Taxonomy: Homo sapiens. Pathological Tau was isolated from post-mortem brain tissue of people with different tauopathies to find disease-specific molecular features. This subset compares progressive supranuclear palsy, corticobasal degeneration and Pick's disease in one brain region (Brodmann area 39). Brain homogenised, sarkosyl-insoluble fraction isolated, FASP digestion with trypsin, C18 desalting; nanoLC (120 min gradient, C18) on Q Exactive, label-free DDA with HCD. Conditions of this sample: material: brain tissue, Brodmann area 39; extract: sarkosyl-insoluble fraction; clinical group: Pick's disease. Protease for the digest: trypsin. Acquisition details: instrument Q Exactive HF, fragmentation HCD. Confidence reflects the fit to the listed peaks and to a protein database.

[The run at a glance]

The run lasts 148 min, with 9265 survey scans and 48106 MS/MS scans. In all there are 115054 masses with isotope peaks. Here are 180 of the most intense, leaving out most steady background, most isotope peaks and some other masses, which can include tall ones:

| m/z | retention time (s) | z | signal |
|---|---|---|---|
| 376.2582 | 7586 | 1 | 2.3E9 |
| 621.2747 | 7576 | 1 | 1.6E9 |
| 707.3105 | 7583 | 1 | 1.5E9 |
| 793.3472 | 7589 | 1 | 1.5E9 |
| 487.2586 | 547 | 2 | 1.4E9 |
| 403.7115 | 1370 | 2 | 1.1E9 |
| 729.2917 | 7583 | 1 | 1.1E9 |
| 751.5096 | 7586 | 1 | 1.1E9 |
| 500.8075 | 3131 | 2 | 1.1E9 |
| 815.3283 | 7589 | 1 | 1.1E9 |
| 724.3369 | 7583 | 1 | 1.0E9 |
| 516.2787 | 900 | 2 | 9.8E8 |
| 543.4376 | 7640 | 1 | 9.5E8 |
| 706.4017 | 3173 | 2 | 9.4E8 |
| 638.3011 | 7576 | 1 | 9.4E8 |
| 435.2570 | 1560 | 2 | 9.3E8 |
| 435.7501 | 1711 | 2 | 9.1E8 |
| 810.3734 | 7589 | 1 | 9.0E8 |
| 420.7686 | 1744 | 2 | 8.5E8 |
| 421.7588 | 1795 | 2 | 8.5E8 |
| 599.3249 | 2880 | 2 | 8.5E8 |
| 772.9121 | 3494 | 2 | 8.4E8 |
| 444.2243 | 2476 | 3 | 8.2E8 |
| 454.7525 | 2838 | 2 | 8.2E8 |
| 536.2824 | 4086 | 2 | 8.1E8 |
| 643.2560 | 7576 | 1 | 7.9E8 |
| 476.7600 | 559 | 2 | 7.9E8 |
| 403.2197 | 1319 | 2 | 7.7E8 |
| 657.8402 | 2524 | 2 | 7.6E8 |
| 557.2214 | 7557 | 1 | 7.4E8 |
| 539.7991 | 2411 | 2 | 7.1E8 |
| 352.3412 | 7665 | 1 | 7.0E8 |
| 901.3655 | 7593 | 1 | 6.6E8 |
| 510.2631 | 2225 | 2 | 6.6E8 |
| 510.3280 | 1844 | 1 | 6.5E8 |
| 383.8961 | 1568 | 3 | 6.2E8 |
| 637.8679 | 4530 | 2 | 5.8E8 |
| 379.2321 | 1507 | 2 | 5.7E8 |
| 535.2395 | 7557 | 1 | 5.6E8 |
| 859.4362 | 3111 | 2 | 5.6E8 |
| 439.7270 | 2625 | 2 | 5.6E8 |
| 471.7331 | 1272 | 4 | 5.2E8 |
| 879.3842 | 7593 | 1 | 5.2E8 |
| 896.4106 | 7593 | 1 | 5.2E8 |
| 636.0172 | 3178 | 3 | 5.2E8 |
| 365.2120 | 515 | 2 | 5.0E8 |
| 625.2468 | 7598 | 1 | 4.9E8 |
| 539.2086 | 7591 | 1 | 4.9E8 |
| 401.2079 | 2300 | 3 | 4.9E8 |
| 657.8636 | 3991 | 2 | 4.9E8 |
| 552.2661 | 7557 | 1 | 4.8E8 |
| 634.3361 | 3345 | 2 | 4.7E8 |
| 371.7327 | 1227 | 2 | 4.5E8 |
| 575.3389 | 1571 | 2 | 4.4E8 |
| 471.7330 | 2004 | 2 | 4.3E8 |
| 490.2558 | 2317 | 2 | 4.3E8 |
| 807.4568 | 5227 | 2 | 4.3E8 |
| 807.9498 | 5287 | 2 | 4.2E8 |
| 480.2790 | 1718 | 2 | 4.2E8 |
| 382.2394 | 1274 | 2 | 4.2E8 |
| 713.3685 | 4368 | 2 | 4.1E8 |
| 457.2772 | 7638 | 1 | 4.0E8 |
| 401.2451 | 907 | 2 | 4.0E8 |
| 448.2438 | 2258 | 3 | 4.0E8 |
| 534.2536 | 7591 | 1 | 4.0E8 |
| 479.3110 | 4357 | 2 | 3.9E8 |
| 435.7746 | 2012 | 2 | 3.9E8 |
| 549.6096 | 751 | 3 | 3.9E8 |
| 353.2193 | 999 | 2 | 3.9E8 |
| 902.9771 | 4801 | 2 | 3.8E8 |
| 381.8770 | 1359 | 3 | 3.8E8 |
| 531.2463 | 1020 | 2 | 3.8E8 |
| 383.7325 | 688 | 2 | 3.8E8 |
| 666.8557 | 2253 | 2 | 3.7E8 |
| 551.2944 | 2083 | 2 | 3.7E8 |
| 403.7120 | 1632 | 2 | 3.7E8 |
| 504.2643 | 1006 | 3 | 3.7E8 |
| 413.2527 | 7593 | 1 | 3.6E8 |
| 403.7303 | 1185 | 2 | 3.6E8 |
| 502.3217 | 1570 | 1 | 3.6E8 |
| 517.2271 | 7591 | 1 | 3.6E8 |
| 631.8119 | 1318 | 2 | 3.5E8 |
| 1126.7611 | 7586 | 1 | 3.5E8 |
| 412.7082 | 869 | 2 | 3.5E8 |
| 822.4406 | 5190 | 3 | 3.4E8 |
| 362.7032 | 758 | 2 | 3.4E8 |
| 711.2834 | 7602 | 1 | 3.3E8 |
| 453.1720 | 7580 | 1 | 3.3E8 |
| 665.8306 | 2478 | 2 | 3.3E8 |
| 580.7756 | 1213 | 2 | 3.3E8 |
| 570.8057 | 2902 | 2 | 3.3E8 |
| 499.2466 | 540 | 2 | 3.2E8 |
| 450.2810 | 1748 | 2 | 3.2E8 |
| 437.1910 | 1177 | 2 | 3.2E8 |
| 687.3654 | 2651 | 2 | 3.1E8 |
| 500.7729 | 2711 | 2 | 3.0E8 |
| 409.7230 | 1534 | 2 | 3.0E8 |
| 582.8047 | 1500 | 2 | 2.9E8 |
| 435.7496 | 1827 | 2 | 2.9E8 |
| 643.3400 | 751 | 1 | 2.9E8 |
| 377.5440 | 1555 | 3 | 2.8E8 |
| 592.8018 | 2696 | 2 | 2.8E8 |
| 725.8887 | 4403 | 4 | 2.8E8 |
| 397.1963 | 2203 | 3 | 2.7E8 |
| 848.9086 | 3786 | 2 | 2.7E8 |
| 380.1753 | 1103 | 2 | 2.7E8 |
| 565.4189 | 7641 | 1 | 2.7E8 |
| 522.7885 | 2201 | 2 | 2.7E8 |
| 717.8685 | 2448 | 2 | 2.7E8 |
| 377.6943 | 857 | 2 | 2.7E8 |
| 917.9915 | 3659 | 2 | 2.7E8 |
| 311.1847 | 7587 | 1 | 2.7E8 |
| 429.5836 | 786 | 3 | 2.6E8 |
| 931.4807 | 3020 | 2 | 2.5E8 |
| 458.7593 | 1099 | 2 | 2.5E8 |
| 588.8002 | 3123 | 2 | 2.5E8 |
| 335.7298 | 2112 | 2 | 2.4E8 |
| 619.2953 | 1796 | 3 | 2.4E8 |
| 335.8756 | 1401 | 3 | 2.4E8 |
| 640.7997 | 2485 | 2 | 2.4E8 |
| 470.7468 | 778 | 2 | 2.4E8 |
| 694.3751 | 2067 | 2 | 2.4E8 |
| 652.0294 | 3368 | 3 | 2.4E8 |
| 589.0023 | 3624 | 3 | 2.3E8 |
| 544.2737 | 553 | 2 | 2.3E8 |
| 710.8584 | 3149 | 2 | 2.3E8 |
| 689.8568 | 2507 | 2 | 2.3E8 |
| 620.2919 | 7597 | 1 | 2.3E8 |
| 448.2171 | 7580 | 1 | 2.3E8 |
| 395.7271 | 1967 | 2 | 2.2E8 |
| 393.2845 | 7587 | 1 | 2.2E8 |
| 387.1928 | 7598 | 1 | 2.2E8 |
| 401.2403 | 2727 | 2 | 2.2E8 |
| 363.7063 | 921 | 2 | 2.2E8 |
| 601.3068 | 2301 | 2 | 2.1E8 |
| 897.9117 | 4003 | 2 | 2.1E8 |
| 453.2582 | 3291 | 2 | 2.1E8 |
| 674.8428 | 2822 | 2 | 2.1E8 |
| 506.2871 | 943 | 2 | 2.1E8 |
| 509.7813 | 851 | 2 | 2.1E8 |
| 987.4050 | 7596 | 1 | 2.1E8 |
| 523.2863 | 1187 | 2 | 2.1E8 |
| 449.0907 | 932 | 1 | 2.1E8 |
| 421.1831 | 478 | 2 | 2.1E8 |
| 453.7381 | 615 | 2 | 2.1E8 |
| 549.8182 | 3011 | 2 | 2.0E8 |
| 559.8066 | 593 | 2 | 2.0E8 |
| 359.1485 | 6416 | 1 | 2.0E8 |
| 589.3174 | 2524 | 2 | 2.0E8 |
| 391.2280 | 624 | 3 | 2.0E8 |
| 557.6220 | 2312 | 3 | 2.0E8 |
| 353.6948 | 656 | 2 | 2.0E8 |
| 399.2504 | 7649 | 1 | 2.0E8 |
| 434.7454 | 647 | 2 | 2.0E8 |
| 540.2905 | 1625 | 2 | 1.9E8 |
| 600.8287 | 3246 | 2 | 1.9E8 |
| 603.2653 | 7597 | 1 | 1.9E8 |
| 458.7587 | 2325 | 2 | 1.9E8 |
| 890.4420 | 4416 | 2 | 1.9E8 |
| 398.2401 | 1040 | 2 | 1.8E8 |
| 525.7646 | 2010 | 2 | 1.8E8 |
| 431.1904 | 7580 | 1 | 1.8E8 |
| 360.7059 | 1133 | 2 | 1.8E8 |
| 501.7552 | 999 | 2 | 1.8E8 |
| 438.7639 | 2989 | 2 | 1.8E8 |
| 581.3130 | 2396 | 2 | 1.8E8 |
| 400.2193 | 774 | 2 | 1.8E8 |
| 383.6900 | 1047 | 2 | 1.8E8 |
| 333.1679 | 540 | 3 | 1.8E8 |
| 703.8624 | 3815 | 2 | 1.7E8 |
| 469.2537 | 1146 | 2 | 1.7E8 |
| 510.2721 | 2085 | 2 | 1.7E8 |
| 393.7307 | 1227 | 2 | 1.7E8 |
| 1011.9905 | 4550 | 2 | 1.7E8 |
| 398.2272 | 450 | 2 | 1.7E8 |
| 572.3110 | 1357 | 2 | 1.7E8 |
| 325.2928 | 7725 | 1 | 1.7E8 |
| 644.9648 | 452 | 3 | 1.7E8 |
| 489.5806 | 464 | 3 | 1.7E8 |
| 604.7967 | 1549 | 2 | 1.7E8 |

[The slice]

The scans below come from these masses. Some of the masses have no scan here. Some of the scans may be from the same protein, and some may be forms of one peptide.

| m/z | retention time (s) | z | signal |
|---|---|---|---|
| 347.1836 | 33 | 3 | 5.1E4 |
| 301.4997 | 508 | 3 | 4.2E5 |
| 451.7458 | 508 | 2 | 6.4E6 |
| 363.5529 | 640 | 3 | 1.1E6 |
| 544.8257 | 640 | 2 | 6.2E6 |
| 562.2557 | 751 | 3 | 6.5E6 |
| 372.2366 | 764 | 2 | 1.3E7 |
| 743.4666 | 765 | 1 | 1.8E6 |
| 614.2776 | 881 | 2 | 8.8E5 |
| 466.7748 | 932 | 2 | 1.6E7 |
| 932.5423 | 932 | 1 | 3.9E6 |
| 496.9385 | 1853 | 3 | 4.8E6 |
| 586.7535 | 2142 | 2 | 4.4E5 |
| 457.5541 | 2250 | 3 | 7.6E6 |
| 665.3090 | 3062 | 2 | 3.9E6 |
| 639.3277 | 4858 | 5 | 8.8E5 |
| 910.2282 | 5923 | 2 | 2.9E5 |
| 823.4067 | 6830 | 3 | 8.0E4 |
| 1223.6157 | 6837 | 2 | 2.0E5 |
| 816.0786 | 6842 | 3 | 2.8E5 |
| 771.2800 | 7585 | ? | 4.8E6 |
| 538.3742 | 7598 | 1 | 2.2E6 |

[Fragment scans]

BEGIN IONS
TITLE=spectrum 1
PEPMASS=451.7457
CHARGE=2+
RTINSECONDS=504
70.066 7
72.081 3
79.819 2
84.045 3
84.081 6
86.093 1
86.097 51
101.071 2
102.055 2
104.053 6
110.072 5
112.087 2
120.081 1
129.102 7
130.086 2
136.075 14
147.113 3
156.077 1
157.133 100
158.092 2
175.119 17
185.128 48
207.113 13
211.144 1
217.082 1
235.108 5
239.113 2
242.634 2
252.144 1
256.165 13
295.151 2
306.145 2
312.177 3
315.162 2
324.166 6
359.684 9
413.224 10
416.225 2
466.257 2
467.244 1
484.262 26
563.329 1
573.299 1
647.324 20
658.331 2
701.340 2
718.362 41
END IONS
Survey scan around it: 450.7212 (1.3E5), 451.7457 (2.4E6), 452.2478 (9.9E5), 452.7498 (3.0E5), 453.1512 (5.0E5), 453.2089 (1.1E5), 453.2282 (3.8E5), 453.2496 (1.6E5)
Peptide candidates:
1) AIAYATHR	99%
What each peak is: 175.119 -> y1, 312.177 -> y2, 413.224 -> y3, 484.262 -> y4, 242.634 -> y4 2+, 647.324 -> y5, 324.166 -> y5 2+, 718.362 -> y6, 359.684 -> y6 2+, 416.225 -> y7 2+, 185.128 -> b2, 256.165 -> b3, 158.092 -> y1-NH3, 295.151 -> y2-NH3, 315.162 -> y5-H2O 2+, 701.340 -> y6-NH3, 573.299 -> b6-H2O, 157.133 -> a2, 207.113 -> internal AY-CO, 235.108 -> internal AY, 239.113 -> internal TH, 306.145 -> internal AYA, 86.097 -> imm. L/I, 110.072 -> imm. H, 112.087 -> imm. R-NH3, 136.075 -> imm. Y

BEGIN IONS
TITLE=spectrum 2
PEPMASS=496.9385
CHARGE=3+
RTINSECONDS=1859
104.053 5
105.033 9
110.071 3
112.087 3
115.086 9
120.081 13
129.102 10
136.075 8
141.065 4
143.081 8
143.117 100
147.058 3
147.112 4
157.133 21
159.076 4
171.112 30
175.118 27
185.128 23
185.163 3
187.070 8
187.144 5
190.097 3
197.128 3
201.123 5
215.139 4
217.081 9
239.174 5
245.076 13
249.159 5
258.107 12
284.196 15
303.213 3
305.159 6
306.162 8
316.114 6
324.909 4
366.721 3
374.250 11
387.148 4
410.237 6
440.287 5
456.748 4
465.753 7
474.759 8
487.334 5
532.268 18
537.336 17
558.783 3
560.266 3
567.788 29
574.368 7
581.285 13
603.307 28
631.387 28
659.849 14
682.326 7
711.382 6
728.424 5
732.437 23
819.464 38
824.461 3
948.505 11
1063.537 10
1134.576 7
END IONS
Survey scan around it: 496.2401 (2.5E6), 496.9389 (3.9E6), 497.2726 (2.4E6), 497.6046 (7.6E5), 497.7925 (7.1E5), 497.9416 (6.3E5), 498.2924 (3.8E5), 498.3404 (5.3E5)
Peptide candidates:
1) GILAADESTGSIAKR	99%
What each peak is: 175.118 -> y1, 303.213 -> y2, 374.250 -> y3, 487.334 -> y4, 574.368 -> y5, 631.387 -> y6, 732.437 -> y7, 366.721 -> y7 2+, 819.464 -> y8, 410.237 -> y8 2+, 948.505 -> y9, 474.759 -> y9 2+, 1063.537 -> y10, 532.268 -> y10 2+, 1134.576 -> y11, 567.788 -> y11 2+, 603.307 -> y12 2+, 659.849 -> y13 2+, 171.112 -> b2, 284.196 -> b3, 465.753 -> y9-H2O 2+, 558.783 -> y11-H2O 2+, 143.117 -> a2, 115.086 -> internal AA-CO, 141.065 -> internal TG-H2O, 143.081 -> internal AA, 157.133 -> internal LA-CO, 159.076 -> internal TG, 185.128 -> internal LA, 187.070 -> internal AD, 201.123 -> internal SI, 217.081 -> internal ES, 245.076 -> internal DE, 258.107 -> internal AAD, 316.114 -> internal ADE, 387.148 -> internal AADE, 112.087 -> imm. R-NH3

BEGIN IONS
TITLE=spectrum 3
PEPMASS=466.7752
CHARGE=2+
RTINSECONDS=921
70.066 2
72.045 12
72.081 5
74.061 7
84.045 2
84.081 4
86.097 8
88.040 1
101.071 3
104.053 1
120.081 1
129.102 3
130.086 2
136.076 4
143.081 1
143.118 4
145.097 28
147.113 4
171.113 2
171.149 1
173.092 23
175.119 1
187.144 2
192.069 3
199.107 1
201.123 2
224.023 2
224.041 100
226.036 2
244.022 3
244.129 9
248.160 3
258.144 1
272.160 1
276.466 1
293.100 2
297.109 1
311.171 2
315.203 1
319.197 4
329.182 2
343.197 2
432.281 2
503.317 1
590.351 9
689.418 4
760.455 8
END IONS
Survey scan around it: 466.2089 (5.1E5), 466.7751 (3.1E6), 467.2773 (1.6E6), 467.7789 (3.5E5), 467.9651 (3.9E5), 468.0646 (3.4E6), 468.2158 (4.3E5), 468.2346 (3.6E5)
Peptide candidates:
1) TAAVSAIATK	99%
What each peak is: 147.113 -> y1, 248.160 -> y2, 319.197 -> y3, 432.281 -> y4, 503.317 -> y5, 590.351 -> y6, 689.418 -> y7, 760.455 -> y8, 173.092 -> b2, 244.129 -> b3, 343.197 -> b4, 129.102 -> y1-H2O, 130.086 -> y1-NH3, 74.061 -> a1, 145.097 -> a2, 315.203 -> a4, 143.081 -> internal AA, 143.118 -> internal AV-CO, 171.113 -> internal AV, 258.144 -> internal AVS, 272.160 -> internal SAI, 329.182 -> internal AAVS, 72.081 -> imm. V, 84.081 -> imm. K-NH3, 86.097 -> imm. L/I

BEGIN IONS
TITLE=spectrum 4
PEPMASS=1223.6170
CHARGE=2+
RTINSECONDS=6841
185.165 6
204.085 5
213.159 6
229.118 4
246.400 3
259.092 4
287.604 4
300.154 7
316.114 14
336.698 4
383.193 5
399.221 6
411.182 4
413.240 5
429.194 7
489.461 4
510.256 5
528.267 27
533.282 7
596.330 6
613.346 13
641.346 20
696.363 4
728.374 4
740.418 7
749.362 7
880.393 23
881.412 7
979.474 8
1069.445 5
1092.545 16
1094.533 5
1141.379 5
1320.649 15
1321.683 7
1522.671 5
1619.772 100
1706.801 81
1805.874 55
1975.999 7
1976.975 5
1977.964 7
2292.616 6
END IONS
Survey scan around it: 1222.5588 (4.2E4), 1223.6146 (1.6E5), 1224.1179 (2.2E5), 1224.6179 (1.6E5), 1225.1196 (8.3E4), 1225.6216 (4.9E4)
Peptide candidates:
1) LVEEGIVSPSDLDLVMSEGLGMR	99%
What each peak is: 533.282 -> y5, 749.362 -> y7, 880.393 -> y8, 979.474 -> y9, 1092.545 -> y10, 1320.649 -> y12, 1619.772 -> y15, 1706.801 -> y16, 1805.874 -> y17, 1975.999 -> y19, 213.159 -> b2, 528.267 -> b5, 641.346 -> b6, 740.418 -> b7, 510.256 -> b5-H2O, 185.165 -> a2, 229.118 -> internal VE, 259.092 -> internal EE, 300.154 -> internal EGI, 316.114 -> internal EEG, 399.221 -> internal EGIV, 429.194 -> internal EEGI

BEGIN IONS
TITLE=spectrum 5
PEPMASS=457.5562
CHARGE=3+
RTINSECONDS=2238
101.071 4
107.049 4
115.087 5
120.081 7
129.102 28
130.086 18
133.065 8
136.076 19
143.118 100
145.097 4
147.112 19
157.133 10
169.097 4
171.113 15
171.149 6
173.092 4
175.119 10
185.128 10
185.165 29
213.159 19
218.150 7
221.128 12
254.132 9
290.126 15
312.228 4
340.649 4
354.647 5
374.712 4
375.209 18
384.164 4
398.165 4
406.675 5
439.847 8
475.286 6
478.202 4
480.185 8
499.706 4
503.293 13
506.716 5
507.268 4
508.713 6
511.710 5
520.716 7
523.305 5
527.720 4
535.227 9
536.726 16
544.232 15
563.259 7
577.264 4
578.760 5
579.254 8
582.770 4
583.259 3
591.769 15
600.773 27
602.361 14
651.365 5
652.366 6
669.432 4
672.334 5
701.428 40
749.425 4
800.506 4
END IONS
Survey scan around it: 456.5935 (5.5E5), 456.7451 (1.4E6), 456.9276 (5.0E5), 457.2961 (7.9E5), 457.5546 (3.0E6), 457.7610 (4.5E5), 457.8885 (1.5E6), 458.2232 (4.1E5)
Compared with scan 2, the neutral mass is about 118.15 Da lighter. The peaks in common include scan 2's b2. Shifted by that mass, divided by the ion's charge: that scan's y11 2+ to 508.713 (y10 2+ here), y12 2+ to 544.232 (y11 2+ here), y13 2+ to 600.773 (y12 2+ here).
Peptide candidates:
1) GILAADESTGSIAK with a potassium ion in place of a proton (+37.956 Da); the site is not settled	90%
What each peak is: 147.112 -> y1, 218.150 -> y2, 475.286 -> y5, 508.713 -> y10 2+, 544.232 -> y11 2+, 600.773 -> y12 2+, 171.113 -> b2, 579.254 -> b6, 129.102 -> y1-H2O, 130.086 -> y1-NH3, 499.706 -> y10-H2O 2+, 535.227 -> y11-H2O 2+, 591.769 -> y12-H2O 2+, 143.118 -> a2

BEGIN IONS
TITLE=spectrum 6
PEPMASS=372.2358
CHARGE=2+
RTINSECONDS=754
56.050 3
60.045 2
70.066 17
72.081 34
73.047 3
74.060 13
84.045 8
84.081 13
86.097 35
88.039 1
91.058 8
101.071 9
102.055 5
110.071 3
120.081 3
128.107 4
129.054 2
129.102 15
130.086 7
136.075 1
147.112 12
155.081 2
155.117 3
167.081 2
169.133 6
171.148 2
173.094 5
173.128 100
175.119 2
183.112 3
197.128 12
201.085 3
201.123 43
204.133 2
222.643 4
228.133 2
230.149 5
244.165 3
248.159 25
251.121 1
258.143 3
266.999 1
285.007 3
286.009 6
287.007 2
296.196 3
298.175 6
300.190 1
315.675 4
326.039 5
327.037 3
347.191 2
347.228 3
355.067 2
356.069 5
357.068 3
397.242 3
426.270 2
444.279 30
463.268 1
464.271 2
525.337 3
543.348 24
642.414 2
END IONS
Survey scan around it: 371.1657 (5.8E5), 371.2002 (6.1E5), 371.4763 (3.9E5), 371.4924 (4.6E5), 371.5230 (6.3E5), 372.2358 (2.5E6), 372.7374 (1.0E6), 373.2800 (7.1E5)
Peptide candidates:
1) TVVPVTK	99%
What each peak is: 147.112 -> y1, 248.159 -> y2, 347.228 -> y3, 444.279 -> y4, 222.643 -> y4 2+, 543.348 -> y5, 642.414 -> y6, 201.123 -> b2, 300.190 -> b3, 397.242 -> b4, 129.102 -> y1-H2O, 130.086 -> y1-NH3, 230.149 -> y2-H2O, 426.270 -> y4-H2O, 525.337 -> y5-H2O, 183.112 -> b2-H2O, 74.060 -> a1, 173.128 -> a2, 169.133 -> internal VP-CO, 197.128 -> internal VP, 296.196 -> internal VVP, 298.175 -> internal PVT, 70.066 -> imm. P, 72.081 -> imm. V, 84.081 -> imm. K-NH3

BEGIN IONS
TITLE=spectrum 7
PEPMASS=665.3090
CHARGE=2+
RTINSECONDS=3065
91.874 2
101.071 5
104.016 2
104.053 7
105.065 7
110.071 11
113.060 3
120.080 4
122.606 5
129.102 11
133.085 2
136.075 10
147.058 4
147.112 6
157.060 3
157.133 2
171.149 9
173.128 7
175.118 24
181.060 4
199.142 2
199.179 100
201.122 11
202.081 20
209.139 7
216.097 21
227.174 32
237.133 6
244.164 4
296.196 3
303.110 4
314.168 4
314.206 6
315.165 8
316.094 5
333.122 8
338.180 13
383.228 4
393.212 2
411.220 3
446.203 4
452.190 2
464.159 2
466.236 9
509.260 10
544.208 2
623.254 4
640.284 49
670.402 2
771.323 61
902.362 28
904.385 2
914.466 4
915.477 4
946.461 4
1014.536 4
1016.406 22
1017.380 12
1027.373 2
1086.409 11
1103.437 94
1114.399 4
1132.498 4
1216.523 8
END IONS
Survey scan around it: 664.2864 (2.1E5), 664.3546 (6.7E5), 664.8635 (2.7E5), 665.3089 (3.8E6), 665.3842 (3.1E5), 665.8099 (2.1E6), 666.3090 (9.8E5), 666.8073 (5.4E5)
Peptide candidates:
1) LLSNMMC(pam)QYR	99%
What each peak is: 175.118 -> y1, 338.180 -> y2, 466.236 -> y3, 640.284 -> y4, 771.323 -> y5, 902.362 -> y6, 1016.406 -> y7, 1103.437 -> y8, 1216.523 -> y9, 227.174 -> b2, 314.206 -> b3, 623.254 -> y4-NH3, 1086.409 -> y8-NH3, 296.196 -> b3-H2O, 411.220 -> b4-NH3, 199.179 -> a2, 173.128 -> internal LS-CO, 201.122 -> internal LS, 202.081 -> internal SN, 303.110 -> internal C(pam)Q, 315.165 -> internal LSN, 333.122 -> internal SNM, 446.203 -> internal LSNM, 464.159 -> internal SNMM, 101.071 -> imm. Q, 104.053 -> imm. M, 136.075 -> imm. Y

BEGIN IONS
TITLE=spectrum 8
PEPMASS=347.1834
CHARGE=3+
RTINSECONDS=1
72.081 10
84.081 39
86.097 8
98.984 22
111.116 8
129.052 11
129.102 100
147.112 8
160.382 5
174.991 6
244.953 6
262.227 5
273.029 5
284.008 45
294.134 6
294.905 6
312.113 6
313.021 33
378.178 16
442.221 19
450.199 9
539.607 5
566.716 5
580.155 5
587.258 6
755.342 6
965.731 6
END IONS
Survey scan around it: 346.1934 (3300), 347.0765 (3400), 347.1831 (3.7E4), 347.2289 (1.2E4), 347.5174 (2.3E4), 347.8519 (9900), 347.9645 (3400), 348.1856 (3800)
Peptide candidates:
1) GVKPAHC(pam)EK	99%
What each peak is: 147.112 -> y1, 450.199 -> y3, 587.258 -> y4, 294.134 -> y4 2+, 755.342 -> y6, 378.178 -> y6 2+, 442.221 -> y7 2+, 129.102 -> a2, 312.113 -> internal HC(pam), 72.081 -> imm. V, 84.081 -> imm. K-NH3

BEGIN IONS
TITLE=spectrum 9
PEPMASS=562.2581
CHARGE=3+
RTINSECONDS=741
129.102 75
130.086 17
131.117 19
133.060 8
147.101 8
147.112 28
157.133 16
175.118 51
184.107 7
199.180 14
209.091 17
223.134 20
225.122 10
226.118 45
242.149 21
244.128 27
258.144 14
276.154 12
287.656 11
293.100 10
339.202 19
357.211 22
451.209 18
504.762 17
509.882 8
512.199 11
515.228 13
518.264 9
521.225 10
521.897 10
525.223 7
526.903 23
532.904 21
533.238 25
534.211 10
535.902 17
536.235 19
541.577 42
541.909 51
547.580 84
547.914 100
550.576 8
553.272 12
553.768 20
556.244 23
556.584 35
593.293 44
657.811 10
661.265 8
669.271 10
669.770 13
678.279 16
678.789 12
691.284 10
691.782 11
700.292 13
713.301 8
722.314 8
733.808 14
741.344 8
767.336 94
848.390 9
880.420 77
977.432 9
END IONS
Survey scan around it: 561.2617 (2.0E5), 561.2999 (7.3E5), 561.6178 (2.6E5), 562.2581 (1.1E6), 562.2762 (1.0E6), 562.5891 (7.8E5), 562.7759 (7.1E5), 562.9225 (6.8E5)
Peptide candidates:
1) LQSIGTENTEENRR, carrying a calcium ion in place of two protons (+37.947 Da) at an undetermined site	40%
What each peak is: 175.118 -> y1, 223.134 -> y3 2+, 287.656 -> y4 2+, 678.789 -> y11 2+, 722.314 -> y12 2+, 242.149 -> b2, 767.336 -> b7, 451.209 -> y7-NH3 2+, 534.211 -> y8-H2O 2+, 713.301 -> y12-H2O 2+, 225.122 -> b2-NH3, 556.244 -> precursor-H2O 3+, 556.584 -> precursor-NH3 3+, 258.144 -> internal SIG

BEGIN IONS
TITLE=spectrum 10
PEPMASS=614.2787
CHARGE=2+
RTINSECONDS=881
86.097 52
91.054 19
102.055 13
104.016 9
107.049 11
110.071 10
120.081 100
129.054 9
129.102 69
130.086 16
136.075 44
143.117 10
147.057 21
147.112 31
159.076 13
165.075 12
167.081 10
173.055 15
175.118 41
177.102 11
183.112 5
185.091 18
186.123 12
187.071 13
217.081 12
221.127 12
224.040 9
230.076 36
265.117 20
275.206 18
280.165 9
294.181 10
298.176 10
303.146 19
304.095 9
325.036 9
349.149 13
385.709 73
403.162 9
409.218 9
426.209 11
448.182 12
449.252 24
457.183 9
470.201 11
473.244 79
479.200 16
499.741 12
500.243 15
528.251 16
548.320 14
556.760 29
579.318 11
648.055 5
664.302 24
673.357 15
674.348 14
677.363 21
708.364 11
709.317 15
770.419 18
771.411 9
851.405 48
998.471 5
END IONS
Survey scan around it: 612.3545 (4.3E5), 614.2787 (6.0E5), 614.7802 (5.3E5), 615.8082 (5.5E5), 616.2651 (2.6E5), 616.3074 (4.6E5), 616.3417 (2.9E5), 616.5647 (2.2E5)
Peptide candidates:
1) DGGFC(pam)EVC(pam)KK	99%
What each peak is: 147.112 -> y1, 275.206 -> y2, 449.252 -> y3, 548.320 -> y4, 677.363 -> y5, 851.405 -> y6, 426.209 -> y6 2+, 998.471 -> y7, 499.741 -> y7 2+, 528.251 -> y8 2+, 556.760 -> y9 2+, 173.055 -> b2, 230.076 -> b3, 129.102 -> y1-H2O, 130.086 -> y1-NH3, 403.162 -> internal C(pam)EV, 102.055 -> imm. E, 120.081 -> imm. F

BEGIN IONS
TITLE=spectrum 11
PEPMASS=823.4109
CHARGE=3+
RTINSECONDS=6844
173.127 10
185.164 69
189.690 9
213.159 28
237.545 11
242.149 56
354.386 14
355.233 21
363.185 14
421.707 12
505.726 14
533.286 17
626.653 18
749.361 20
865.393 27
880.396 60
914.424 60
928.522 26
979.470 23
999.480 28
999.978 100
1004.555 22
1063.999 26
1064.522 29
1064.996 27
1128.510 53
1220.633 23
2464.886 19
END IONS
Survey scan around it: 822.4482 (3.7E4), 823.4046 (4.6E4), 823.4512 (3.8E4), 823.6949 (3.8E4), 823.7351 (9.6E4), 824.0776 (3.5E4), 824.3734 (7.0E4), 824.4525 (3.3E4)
Peptide candidates:
1) LVEEGIVSPSDLDLVMSEGLGMR and a sodium ion in place of a proton (+21.982 Da), position not fixed by the fragments	40%
What each peak is: 363.185 -> y3, 533.286 -> y5, 749.361 -> y7, 880.396 -> y8, 979.470 -> y9, 914.424 -> y17 2+, 999.480 -> y19 2+, 1063.999 -> y20 2+, 1128.510 -> y21 2+, 213.159 -> b2, 185.164 -> a2

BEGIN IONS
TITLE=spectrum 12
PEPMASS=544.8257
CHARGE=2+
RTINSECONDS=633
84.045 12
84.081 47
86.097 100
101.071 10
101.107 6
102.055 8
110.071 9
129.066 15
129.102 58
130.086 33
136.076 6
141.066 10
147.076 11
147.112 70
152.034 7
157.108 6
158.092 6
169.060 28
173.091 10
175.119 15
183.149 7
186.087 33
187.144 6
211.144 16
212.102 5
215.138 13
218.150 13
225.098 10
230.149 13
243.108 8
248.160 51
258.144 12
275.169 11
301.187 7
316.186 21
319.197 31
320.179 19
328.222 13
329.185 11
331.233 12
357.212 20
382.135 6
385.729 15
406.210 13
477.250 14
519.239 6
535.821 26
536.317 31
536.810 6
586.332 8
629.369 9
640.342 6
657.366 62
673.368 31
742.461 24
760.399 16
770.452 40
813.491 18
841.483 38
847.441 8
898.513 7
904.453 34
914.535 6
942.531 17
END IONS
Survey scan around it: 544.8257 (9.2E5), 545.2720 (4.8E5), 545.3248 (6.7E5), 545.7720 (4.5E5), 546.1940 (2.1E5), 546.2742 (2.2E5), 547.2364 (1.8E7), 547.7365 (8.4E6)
Compared with scan 3, the neutral mass is about 156.10 Da heavier. Recurring here: scan 3's y1, y2 and y3.
Peptide candidates:
1) RTAAVSAIATK	99%
What each peak is: 147.112 -> y1, 248.160 -> y2, 319.197 -> y3, 586.332 -> b6, 657.366 -> b7, 329.185 -> b7 2+, 770.452 -> b8, 385.729 -> b8 2+, 841.483 -> b9, 942.531 -> b10, 129.102 -> y1-H2O, 130.086 -> y1-NH3, 230.149 -> y2-H2O, 301.187 -> y3-H2O, 813.491 -> y9-H2O, 914.535 -> y10-H2O, 640.342 -> b7-NH3, 320.179 -> b7-H2O 2+, 629.369 -> a7, 535.821 -> precursor-H2O 2+, 536.317 -> precursor-NH3 2+, 173.091 -> internal TA, 258.144 -> internal AVS, 357.212 -> internal AIAT, 84.081 -> imm. K-NH3, 86.097 -> imm. L/I, 101.107 -> imm. K

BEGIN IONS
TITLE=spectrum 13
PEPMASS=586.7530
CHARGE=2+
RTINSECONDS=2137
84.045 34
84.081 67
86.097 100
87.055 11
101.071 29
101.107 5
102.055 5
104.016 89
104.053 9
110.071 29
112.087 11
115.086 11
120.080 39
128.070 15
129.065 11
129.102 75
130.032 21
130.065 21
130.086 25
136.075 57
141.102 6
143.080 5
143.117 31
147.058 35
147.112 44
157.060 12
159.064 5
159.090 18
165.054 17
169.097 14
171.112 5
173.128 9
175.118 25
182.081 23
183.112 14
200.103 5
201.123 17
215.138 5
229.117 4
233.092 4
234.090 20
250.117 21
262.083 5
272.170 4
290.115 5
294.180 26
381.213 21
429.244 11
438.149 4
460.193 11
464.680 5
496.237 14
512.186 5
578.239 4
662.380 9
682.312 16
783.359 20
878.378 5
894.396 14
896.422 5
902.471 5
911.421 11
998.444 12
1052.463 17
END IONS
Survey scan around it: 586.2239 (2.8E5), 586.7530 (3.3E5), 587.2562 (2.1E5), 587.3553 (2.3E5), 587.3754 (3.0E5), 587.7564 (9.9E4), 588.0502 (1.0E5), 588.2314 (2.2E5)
Peptide candidates:
1) C(pam)SQTWDSFK	99%
What each peak is: 147.112 -> y1, 294.180 -> y2, 381.213 -> y3, 496.237 -> y4, 682.312 -> y5, 783.359 -> y6, 911.421 -> y7, 998.444 -> y8, 262.083 -> b2, 129.102 -> y1-H2O, 130.086 -> y1-NH3, 894.396 -> y7-NH3, 147.058 -> a1, 234.090 -> a2, 578.239 -> precursor-NH3 2+, 84.045 -> imm. Q-NH3, 84.081 -> imm. K-NH3, 101.071 -> imm. Q, 101.107 -> imm. K, 120.080 -> imm. F, 159.090 -> imm. W

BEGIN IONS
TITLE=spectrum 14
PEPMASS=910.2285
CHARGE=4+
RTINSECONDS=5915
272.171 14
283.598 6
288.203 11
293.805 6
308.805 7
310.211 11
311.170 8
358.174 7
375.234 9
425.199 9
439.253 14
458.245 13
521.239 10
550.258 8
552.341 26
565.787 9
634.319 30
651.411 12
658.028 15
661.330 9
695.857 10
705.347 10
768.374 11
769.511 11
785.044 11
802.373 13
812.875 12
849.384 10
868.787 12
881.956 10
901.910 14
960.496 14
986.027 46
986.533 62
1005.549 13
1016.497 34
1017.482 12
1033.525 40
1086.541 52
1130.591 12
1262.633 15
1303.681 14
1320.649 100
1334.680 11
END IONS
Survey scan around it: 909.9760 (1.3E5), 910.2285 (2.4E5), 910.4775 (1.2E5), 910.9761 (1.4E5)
Peptide candidates:
1) QC(pam)IVAHPVNPPYYIPLVELVPHPETAPTTVDR as its M+1 isotope	60%
What each peak is: 1086.541 -> y10, 1320.649 -> y12, 986.027 -> y18 2+, 868.787 -> y23 3+, 1033.525 -> b9, 1130.591 -> b10, 565.787 -> b10 2+, 695.857 -> b12 2+, 705.347 -> b6-H2O, 1016.497 -> b9-NH3, 768.374 -> b13-H2O 2+, 310.211 -> internal PLV, 311.170 -> internal PVN, 358.174 -> internal PPY, 439.253 -> internal PLVE, 458.245 -> internal C(pam)IVA, 521.239 -> internal PPYY, 552.341 -> internal PLVEL, 634.319 -> internal PPYYI, 986.533 -> y18 2+ isotope

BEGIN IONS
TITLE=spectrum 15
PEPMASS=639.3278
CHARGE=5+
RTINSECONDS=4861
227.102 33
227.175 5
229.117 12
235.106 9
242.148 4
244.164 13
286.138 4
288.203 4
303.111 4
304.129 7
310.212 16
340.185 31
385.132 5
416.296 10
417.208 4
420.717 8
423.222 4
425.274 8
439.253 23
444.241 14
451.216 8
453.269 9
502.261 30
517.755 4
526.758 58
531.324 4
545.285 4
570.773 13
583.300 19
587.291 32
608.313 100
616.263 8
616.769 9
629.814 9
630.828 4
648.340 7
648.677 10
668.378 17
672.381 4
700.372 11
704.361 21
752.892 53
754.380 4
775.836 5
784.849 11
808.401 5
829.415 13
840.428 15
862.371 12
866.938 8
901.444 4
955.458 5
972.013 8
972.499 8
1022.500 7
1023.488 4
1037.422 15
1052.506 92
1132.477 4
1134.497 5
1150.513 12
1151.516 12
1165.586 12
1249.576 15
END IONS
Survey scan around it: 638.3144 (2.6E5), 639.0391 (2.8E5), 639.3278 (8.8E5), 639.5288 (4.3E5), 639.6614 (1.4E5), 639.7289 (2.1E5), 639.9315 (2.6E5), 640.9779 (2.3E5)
Peptide candidates:
1) YASIC(pam)QQN(deam)GIVPIVEPEILPDGDHDLKR as its M+1 isotope	80%
What each peak is: 416.296 -> y3, 531.324 -> y4, 668.378 -> y5, 840.428 -> y7, 420.717 -> y7 2+, 955.458 -> y8, 1052.506 -> y9, 526.758 -> y9 2+, 1165.586 -> y10, 583.300 -> y10 2+, 704.361 -> y12 2+, 752.892 -> y13 2+, 502.261 -> y13 3+, 866.938 -> y15 2+, 972.013 -> y17 2+, 648.340 -> y17 3+, 235.106 -> b2, 1037.422 -> b9, 1150.513 -> b10, 1249.576 -> b11, 517.755 -> y9-H2O 2+, 630.828 -> y11-H2O 2+, 808.401 -> y14-H2O 2+, 304.129 -> b3-H2O, 417.208 -> b4-H2O, 227.102 -> internal EP, 227.175 -> internal IL, 229.117 -> internal VE, 286.138 -> internal N(deam)GI, 303.111 -> internal C(pam)Q, 310.212 -> internal IVP, 340.185 -> internal PEI, 385.132 -> internal PDGD, 439.253 -> internal PIVE, 453.269 -> internal PEIL, 648.677 -> y17 3+ isotope, 1151.516 -> b10 isotope

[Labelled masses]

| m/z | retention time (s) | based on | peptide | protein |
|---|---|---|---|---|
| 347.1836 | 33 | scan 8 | GVKPAHC(pam)EK | CRYM |
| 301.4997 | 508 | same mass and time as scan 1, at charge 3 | AIAYATHR | PSMB8 |
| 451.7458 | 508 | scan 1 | AIAYATHR | PSMB8 |
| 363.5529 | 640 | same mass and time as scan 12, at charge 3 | RTAAVSAIATK | CRYM |
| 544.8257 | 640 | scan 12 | RTAAVSAIATK | CRYM |
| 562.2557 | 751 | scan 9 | LQSIGTENTEENRR, carrying a calcium ion in place of two protons (+37.947 Da) at an undetermined site (only a guess) | ALDOA, if the peptide is right |
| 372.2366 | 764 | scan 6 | TVVPVTK | CRYM |
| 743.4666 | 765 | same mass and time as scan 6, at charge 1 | TVVPVTK | CRYM |
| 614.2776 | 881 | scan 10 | DGGFC(pam)EVC(pam)KK | PSAP |
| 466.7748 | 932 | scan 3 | TAAVSAIATK | CRYM |
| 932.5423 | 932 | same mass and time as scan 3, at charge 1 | TAAVSAIATK | CRYM |
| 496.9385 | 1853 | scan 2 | GILAADESTGSIAKR | ALDOA |
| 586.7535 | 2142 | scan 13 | C(pam)SQTWDSFK | CNTNAP2 |
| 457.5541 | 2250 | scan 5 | GILAADESTGSIAK, carrying a potassium ion in place of a proton (+37.956 Da) at an undetermined site | ALDOA |
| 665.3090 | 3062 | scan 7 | LLSNMMC(pam)QYR | PSMB8 |
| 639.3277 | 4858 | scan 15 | YASIC(pam)QQN(deam)GIVPIVEPEILPDGDHDLKR as its M+1 isotope (uncertain) | ALDOA (or a close relative), if the peptide is right |
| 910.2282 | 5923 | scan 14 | QC(pam)IVAHPVNPPYYIPLVELVPHPETAPTTVDR as its M+1 isotope (uncertain) | CRYL1, if the peptide is right |
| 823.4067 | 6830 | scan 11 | LVEEGIVSPSDLDLVMSEGLGMR + a sodium ion in place of a proton (+21.982 Da) (site open) (only a guess) | CRYL1, if the peptide is right |
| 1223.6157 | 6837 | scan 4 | LVEEGIVSPSDLDLVMSEGLGMR | CRYL1 |
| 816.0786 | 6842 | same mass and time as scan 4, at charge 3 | LVEEGIVSPSDLDLVMSEGLGMR | CRYL1 |
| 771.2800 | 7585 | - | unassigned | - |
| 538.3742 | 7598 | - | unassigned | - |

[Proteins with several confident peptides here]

- Scans 1 and 7: 2 peptides of Proteasome subunit beta type-8 (PSMB8, P28062). These scans cover residues 154-163 and 231-238 of its 276 residues.
- Scans 2 and 5: 2 peptides of Fructose-bisphosphate aldolase A (ALDOA, P04075). These scans cover residues 29-43 of its 364 residues. Scans 9 and 15 may belong here too.
- Scans 3, 6, 8 and 12: 4 peptides of Ketimine reductase mu-crystallin (CRYM, Q14894). These scans cover residues 48-54, 119-129 and 278-286 of its 314 residues.